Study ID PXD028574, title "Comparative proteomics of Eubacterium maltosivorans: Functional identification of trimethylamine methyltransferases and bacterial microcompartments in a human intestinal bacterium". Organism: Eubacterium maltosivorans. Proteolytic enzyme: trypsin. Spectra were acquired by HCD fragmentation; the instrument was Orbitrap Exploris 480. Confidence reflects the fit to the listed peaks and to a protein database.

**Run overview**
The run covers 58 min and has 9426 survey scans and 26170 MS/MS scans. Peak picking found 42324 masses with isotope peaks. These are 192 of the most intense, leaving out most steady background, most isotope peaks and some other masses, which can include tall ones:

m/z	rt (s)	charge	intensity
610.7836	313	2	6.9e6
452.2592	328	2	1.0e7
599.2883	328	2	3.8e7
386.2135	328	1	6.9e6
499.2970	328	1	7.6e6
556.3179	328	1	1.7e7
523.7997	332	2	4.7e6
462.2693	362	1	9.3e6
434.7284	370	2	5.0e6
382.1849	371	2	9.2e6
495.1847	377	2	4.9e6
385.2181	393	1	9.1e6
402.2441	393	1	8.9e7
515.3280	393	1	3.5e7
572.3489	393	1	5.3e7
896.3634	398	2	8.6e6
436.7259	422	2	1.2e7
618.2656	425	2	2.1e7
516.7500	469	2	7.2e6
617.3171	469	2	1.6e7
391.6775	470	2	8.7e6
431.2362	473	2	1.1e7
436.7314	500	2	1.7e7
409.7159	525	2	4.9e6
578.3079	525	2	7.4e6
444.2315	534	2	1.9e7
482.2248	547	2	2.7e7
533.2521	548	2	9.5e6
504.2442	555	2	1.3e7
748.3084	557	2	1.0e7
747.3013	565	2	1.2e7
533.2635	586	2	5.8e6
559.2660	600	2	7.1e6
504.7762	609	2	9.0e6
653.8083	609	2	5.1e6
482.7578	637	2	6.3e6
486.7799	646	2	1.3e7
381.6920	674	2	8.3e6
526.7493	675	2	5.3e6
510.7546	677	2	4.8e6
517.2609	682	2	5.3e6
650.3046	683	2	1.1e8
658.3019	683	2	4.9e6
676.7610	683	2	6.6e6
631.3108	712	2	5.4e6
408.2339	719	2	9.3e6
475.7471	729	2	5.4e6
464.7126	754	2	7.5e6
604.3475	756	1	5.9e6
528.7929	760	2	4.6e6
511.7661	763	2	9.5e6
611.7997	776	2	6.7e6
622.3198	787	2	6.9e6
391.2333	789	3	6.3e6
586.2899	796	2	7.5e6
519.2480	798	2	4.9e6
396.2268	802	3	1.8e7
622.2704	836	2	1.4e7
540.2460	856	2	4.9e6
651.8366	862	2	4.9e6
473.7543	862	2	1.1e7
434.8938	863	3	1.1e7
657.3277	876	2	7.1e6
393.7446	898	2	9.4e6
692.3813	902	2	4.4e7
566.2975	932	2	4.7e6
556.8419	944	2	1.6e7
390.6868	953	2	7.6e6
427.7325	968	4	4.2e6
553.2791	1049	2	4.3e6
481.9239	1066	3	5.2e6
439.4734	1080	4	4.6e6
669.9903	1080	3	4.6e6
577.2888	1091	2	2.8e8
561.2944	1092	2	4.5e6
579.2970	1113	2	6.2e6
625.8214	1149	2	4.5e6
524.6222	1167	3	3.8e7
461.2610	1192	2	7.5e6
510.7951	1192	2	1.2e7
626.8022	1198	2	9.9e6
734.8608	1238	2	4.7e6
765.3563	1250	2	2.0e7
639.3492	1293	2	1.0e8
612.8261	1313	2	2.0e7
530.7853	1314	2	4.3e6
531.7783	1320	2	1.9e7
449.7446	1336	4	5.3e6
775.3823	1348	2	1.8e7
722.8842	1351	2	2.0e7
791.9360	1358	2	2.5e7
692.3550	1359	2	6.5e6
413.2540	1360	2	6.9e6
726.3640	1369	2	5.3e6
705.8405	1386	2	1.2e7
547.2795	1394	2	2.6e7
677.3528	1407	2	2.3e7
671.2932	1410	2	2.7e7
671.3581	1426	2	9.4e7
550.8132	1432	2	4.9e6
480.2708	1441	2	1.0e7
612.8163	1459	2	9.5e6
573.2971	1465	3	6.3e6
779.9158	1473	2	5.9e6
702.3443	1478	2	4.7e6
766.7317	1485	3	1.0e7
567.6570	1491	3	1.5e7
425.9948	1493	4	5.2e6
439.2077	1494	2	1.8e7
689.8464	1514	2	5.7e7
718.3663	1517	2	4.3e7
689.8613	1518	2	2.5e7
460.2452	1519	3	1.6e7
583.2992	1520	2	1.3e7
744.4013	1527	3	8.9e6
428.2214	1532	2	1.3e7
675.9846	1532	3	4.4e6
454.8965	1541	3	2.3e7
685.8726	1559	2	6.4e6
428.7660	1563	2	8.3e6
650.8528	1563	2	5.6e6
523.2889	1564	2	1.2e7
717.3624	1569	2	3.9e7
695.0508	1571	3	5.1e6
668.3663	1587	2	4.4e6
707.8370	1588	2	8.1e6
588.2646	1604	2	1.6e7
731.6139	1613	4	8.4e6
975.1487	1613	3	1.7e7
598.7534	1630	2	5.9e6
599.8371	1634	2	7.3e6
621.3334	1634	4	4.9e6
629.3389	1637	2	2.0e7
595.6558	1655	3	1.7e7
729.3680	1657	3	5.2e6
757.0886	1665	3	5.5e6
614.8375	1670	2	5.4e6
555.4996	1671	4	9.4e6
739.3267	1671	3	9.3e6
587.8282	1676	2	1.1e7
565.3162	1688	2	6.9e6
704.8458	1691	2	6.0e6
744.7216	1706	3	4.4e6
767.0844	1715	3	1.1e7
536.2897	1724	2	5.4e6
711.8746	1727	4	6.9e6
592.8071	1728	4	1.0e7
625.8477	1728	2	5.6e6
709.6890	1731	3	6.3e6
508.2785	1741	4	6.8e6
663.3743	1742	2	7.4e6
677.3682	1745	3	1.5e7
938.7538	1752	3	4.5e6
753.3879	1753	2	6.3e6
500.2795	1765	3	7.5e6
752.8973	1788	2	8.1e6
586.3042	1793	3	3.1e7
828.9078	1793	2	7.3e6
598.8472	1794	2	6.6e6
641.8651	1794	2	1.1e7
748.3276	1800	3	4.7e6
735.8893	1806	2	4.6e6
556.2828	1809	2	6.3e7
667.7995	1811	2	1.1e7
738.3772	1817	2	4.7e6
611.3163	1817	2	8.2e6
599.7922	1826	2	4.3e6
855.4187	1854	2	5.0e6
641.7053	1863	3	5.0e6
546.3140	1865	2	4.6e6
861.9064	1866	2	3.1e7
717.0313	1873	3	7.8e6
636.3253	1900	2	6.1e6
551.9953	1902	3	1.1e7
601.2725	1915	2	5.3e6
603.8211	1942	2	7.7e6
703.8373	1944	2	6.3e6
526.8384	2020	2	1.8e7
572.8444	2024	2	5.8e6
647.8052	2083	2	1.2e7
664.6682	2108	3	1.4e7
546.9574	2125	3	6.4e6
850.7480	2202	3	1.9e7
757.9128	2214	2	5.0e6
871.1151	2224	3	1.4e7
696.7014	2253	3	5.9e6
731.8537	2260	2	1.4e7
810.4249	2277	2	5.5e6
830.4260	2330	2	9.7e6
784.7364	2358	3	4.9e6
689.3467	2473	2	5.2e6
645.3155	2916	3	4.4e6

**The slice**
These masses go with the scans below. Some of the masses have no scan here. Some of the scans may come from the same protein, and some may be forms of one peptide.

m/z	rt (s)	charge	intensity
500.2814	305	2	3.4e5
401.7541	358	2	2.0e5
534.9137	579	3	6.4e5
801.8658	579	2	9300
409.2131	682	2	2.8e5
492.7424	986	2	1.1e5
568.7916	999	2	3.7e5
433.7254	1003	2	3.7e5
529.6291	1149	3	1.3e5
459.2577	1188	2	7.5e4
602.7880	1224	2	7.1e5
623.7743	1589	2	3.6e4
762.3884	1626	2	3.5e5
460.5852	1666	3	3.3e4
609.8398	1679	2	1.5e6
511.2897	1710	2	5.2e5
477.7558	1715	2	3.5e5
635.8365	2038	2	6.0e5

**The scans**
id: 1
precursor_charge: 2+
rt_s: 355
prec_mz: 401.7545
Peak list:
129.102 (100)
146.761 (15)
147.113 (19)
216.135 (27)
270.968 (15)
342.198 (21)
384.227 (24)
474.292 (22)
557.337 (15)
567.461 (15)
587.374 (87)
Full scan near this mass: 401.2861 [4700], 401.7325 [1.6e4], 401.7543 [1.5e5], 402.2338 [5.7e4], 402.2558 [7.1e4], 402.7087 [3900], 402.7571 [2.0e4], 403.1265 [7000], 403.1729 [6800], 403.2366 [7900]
Matched peaks: y(1) (147.113), y(4) (474.292), y(5) (587.374), b(2) (216.135), b(5) (557.337), y(1)-H2O (129.102)
Potential peptides:
- SKIEVVK | very strong, 98%
Protein: Phosphocarrier protein HPr (CPZ25_016910, A0A4P9CBM9)

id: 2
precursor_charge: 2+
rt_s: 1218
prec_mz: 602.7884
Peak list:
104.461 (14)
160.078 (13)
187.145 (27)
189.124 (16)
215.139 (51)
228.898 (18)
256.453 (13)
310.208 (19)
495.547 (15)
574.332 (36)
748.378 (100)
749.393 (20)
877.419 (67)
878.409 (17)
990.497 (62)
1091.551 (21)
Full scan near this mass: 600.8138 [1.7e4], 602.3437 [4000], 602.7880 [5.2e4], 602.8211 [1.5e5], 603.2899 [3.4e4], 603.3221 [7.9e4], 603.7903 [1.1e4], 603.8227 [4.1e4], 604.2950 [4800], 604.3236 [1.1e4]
Matched peaks: y(2) (189.124), y(7) (748.378), y(8) (877.419)
Potential peptides:
- NVNETLESEAV | strong, 90%
Protein: Electron transfer flavoprotein subunit alpha (CPZ25_002240, A0A4P9C4F4)

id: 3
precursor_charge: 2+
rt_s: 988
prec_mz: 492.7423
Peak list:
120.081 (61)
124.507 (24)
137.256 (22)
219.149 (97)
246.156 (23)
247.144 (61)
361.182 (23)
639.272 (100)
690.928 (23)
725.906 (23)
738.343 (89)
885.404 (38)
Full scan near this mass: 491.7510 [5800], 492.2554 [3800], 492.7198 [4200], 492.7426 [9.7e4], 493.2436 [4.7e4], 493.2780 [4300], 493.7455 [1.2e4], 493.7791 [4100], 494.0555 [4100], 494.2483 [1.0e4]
Matched peaks: y(2) (246.156), y(3) (361.182), y(5) (639.272), y(6) (738.343), y(7) (885.404), b(2) (247.144), a(2) (219.149), imm(F) (120.081)
Potential peptides:
- VFVYDDAR | very strong, 99%
Protein: Electron transfer flavoprotein subunit alpha (CPZ25_002240, A0A4P9C4F4)

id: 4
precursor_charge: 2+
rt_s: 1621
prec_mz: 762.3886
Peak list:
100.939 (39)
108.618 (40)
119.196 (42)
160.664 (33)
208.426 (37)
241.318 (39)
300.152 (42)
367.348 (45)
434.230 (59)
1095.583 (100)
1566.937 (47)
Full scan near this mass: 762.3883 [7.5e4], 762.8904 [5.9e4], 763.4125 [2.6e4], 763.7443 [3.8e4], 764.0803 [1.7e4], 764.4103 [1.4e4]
Matched peaks: y(4) (434.230), y(10) (1095.583), b(3) (300.152)
Potential peptides:
- ADLENGYLTITASR | weak, 60%
Protein: Hsp20/alpha crystallin family protein (CPZ25_011040, A0A4P9CAI0), if the peptide is right

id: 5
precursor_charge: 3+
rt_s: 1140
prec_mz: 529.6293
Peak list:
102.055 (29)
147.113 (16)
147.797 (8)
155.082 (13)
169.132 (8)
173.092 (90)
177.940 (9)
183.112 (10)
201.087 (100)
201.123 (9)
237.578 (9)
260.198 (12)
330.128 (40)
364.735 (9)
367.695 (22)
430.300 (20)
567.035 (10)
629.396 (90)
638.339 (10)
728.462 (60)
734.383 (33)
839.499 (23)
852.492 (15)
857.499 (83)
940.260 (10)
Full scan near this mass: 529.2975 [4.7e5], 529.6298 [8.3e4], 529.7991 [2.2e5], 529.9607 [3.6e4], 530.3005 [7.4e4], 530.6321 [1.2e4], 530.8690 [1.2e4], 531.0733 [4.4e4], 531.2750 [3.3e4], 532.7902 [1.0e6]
Matched peaks: none
Potential peptides: unidentified

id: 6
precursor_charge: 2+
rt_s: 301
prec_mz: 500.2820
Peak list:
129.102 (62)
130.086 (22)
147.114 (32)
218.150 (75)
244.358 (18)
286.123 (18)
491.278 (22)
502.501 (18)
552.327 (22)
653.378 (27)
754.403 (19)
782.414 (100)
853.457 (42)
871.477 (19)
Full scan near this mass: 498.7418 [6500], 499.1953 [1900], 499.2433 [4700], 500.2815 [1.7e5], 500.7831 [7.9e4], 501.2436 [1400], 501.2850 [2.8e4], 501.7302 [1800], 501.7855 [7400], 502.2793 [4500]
Matched peaks: y(1) (147.114), y(2) (218.150), b(5) (552.327), b(6) (653.378), b(7) (782.414), b(8) (853.457), y(1)-H2O (129.102), y(1)-NH3 (130.086), precursor-H2O++ (491.278)
Potential peptides:
- RPQGLTEAK | strong, 90%
Protein: 2-oxoglutarate oxidoreductase (CPZ25_019425, A0A4V1GMI4)

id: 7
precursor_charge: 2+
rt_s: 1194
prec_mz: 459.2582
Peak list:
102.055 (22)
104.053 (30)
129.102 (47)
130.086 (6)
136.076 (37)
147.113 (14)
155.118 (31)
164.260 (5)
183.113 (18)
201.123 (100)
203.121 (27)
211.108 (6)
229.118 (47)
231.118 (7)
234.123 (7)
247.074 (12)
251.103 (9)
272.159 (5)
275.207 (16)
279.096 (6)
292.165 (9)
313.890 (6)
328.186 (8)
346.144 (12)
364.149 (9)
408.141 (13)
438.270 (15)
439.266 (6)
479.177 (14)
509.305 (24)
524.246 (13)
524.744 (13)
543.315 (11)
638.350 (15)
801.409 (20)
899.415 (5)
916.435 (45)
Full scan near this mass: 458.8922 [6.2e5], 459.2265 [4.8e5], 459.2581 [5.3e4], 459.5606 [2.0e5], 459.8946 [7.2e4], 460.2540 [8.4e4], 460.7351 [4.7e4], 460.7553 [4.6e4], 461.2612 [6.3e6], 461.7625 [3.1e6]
Matched peaks: none
Potential peptides: unassigned
Part of the spectrum fits: VEVMDYEAYKK, 3+, precursor 458.89. Ions: y(1) (147.113), b(2) (229.118), y(2) (275.207), b(3) (328.186), y(3) (438.270), y(4) (509.305), y(5) (638.350), y(6) (801.409), y(7) (916.435)

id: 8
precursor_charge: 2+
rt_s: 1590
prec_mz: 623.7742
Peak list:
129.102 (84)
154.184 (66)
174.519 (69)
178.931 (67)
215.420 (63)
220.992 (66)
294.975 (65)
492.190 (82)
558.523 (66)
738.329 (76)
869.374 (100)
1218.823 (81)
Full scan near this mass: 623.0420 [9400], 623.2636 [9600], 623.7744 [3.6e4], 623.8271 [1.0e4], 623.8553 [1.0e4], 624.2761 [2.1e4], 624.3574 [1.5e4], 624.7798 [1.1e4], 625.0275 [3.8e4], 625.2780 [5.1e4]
Matched peaks: y(6) (738.329), y(7) (869.374)
Potential peptides:
- DYVMSFEEAR | weak, 60%
Protein: RNase adapter RapZ (CPZ25_008430, A0A4V1GLY0), if the peptide is right

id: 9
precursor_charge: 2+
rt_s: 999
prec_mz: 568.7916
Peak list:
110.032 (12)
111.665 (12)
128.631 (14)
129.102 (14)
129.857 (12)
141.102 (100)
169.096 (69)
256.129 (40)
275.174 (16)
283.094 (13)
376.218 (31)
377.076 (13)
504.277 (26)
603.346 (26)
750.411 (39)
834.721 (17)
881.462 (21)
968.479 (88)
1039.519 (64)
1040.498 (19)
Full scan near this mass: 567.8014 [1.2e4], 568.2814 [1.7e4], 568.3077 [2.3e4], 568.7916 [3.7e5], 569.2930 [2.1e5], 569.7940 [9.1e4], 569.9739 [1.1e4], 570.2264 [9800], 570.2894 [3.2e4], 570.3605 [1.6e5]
Matched peaks: y(3) (275.174), y(4) (376.218), y(5) (504.277), y(6) (603.346), y(7) (750.411), y(8) (881.462), y(9) (968.479), y(10) (1039.519), b(2) (169.096), b(3) (256.129), y(1)-H2O (129.102), a(2) (141.102)
Potential peptides:
- PASMFVQTAGK | very strong, 99%
Protein: Phosphocarrier protein HPr (CPZ25_016910, A0A4P9CBM9)

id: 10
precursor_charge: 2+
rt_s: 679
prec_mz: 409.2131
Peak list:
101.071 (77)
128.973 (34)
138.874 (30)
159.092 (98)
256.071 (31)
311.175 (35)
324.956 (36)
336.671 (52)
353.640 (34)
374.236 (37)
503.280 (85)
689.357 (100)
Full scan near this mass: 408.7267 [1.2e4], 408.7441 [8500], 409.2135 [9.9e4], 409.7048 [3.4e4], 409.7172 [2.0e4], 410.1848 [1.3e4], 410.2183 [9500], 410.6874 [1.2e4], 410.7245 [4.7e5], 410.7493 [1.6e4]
Matched peaks: y(4) (374.236), y(5) (503.280), y(6) (689.357), y(6)-NH3++ (336.671), a(2) (101.071), imm(W) (159.092)
Potential peptides:
- GAWEAGVK | strong, 90%
Protein: Indolepyruvate oxidoreductase subunit IorA (iorA, A0A4P9C6R8)

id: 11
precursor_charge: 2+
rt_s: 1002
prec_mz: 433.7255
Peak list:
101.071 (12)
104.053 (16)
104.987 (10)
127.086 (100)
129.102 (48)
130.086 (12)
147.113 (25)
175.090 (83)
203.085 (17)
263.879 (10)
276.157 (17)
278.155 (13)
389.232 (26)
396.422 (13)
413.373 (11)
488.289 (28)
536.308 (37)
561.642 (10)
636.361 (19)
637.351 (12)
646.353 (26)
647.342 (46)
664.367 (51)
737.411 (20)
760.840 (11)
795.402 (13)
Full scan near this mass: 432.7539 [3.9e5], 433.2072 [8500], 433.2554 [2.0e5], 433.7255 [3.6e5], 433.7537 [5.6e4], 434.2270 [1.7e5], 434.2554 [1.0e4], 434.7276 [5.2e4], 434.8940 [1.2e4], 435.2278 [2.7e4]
Matched peaks: y(1) (147.113), y(2) (276.157), y(3) (389.232), y(4) (536.308), y(5) (664.367), y(6) (795.402), b(2) (203.085), y(1)-H2O (129.102), y(1)-NH3 (130.086), y(5)-H2O (646.353), y(5)-NH3 (647.342), a(2) (175.090), imm(Q) (101.071), imm(M) (104.053)
Potential peptides:
- AMQFIEK | very strong, 99%
Protein: 2-oxoglutarate oxidoreductase (CPZ25_019425, A0A4V1GMI4)

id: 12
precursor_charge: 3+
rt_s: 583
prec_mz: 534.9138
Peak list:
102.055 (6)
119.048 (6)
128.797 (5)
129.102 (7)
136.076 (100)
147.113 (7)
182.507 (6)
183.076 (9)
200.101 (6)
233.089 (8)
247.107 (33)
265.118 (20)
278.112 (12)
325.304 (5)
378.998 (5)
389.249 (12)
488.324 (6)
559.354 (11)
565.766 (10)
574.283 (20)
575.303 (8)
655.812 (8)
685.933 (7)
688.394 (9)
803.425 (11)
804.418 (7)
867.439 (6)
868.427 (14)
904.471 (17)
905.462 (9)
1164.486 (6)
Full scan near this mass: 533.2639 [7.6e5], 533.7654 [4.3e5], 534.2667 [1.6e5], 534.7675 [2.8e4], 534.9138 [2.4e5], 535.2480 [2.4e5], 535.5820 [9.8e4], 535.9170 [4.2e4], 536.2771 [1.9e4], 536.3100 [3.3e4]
Matched peaks: y(1) (147.113), y(3) (389.249), y(4) (488.324), y(5) (559.354), y(6) (688.394), y(7) (803.425), y(8) (904.471), y(10)++ (574.283), y(11)++ (655.812), y(1)-H2O (129.102), y(10)-NH3++ (565.766), a(1) (102.055), a(2) (265.118), int YN (278.112), imm(Y) (136.076)
Potential peptides:
- EYYNETDEAVNKK | very strong, 99%
Protein: Triosephosphate isomerase (tpiA, A0A4P9CB37)

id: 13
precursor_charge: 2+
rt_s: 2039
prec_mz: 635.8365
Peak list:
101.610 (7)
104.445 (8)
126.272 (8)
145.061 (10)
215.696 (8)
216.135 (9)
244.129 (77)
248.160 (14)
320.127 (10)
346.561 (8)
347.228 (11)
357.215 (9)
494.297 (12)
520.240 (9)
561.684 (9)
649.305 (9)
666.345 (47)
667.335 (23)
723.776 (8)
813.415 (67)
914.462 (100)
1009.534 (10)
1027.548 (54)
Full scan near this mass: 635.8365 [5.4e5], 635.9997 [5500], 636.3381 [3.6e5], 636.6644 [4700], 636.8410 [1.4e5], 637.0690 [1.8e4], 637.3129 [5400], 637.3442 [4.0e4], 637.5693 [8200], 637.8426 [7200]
Matched peaks: y(2) (248.160), y(3) (347.228), y(4) (494.297), y(6) (666.345), y(7) (813.415), y(8) (914.462), y(9) (1027.548), b(2) (145.061), b(3) (244.129), b(4) (357.215), y(9)-H2O (1009.534), a(3) (216.135)
Potential peptides:
- SGVLTFGDFVTK | very strong, 99%
Protein: Orotate phosphoribosyltransferase (pyrE, A0A4P9CBM0)

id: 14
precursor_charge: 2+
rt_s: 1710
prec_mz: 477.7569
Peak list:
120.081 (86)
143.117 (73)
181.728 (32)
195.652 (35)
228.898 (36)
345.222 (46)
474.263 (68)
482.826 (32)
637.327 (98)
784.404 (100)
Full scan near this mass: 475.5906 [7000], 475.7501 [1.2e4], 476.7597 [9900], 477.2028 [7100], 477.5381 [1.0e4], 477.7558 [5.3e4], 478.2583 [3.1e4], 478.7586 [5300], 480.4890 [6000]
Matched peaks: y(3) (345.222), y(4) (474.263), y(5) (637.327), y(6) (784.404), a(2) (143.117), imm(F) (120.081)
Potential peptides:
- GIFYELGR | very strong, 99%
Protein: Indolepyruvate oxidoreductase subunit IorA (iorA, A0A4P9C6R8)

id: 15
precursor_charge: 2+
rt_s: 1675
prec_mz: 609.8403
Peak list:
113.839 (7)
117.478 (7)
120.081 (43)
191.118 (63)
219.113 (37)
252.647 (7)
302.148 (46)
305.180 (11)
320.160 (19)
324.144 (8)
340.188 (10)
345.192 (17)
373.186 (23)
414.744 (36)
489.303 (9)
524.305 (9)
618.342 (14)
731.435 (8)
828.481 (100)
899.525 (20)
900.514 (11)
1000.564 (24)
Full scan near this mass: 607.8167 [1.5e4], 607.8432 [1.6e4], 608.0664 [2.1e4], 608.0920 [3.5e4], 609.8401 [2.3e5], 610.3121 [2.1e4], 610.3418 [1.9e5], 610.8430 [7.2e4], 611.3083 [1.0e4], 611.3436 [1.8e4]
Matched peaks: y(3) (305.180), y(5) (489.303), y(6) (618.342), y(7) (731.435), y(8) (828.481), y(8)++ (414.744), y(9) (899.525), y(10) (1000.564), b(2) (219.113), b(3) (320.160), b(3)-H2O (302.148), b(4)-H2O (373.186), a(2) (191.118), int PIE (340.188), int PIELA (524.305), imm(F) (120.081)
Potential peptides:
- AFTAPIELATGK | very strong, 99%
Protein: HAD family hydrolase (CPZ25_013340, A0A4P9C9L2)

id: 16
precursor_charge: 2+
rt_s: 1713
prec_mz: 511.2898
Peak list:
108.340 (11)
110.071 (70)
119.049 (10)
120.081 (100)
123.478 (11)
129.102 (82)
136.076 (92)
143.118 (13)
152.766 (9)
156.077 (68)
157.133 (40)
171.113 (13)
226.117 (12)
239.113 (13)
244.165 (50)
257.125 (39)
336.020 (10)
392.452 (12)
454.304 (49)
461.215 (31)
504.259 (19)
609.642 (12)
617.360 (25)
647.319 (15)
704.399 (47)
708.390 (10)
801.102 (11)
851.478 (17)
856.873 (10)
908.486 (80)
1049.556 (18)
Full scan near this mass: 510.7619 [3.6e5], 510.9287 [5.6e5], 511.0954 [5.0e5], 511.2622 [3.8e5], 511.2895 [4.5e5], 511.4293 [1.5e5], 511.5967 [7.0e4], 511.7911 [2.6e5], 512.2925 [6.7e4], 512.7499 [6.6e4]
Matched peaks: y(2) (244.165), y(4) (454.304), y(5) (617.360), y(6) (704.399), y(7) (851.478), y(8) (908.486), b(2) (171.113), y(1)-H2O (129.102), b(6)-H2O (647.319), a(2) (143.118), imm(F) (120.081), imm(Y) (136.076)
Potential peptides:
- LGFSYPLPK | very strong, 99%
Protein: Indolepyruvate oxidoreductase subunit IorA (iorA, A0A4P9C6R8)

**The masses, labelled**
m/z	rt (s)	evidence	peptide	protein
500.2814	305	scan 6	RPQGLTEAK	2-oxoglutarate oxidoreductase (A0A4V1GMI4)
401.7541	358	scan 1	SKIEVVK	Phosphocarrier protein HPr (A0A4P9CBM9)
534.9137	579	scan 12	EYYNETDEAVNKK	tpiA
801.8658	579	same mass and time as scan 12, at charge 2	EYYNETDEAVNKK	tpiA
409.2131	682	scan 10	GAWEAGVK	iorA
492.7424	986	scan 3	VFVYDDAR	Electron transfer flavoprotein subunit alpha (A0A4P9C4F4)
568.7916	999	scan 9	PASMFVQTAGK	Phosphocarrier protein HPr (A0A4P9CBM9)
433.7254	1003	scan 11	AMQFIEK	2-oxoglutarate oxidoreductase (A0A4V1GMI4)
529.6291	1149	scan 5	unknown	-
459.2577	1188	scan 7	unknown	-
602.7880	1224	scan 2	NVNETLESEAV	Electron transfer flavoprotein subunit alpha (A0A4P9C4F4)
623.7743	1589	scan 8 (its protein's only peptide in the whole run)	DYVMSFEEAR (uncertain)	RNase adapter RapZ (A0A4V1GLY0), if the peptide is right (rests on one peptide)
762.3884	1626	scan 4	ADLENGYLTITASR (uncertain)	Hsp20/alpha crystallin family protein (A0A4P9CAI0), if the peptide is right
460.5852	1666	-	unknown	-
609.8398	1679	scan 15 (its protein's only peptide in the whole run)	AFTAPIELATGK	HAD family hydrolase (A0A4P9C9L2) (rests on one peptide)
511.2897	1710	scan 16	LGFSYPLPK	iorA
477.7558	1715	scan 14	GIFYELGR	iorA
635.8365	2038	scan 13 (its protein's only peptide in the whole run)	SGVLTFGDFVTK	pyrE (rests on one peptide)

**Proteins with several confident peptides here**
- Scans 1 and 9: 2 peptides of Phosphocarrier protein HPr (CPZ25_016910, A0A4P9CBM9). These scans cover residues 18-28 and 31-37 of its 88 residues.
- Scans 2 and 3: 2 peptides of Electron transfer flavoprotein subunit alpha (CPZ25_002240, A0A4P9C4F4). These scans cover residues 131-138 and 397-407 of its 407 residues.
- Scans 6 and 11: 2 peptides of 2-oxoglutarate oxidoreductase (CPZ25_019425, A0A4V1GMI4). These scans cover residues 7-15 and 224-230 of its 250 residues.
- Scans 10, 14 and 16: 3 peptides of Indolepyruvate oxidoreductase subunit IorA (iorA, A0A4P9C6R8). These scans cover residues 14-21, 254-262 and 347-354 of its 594 residues.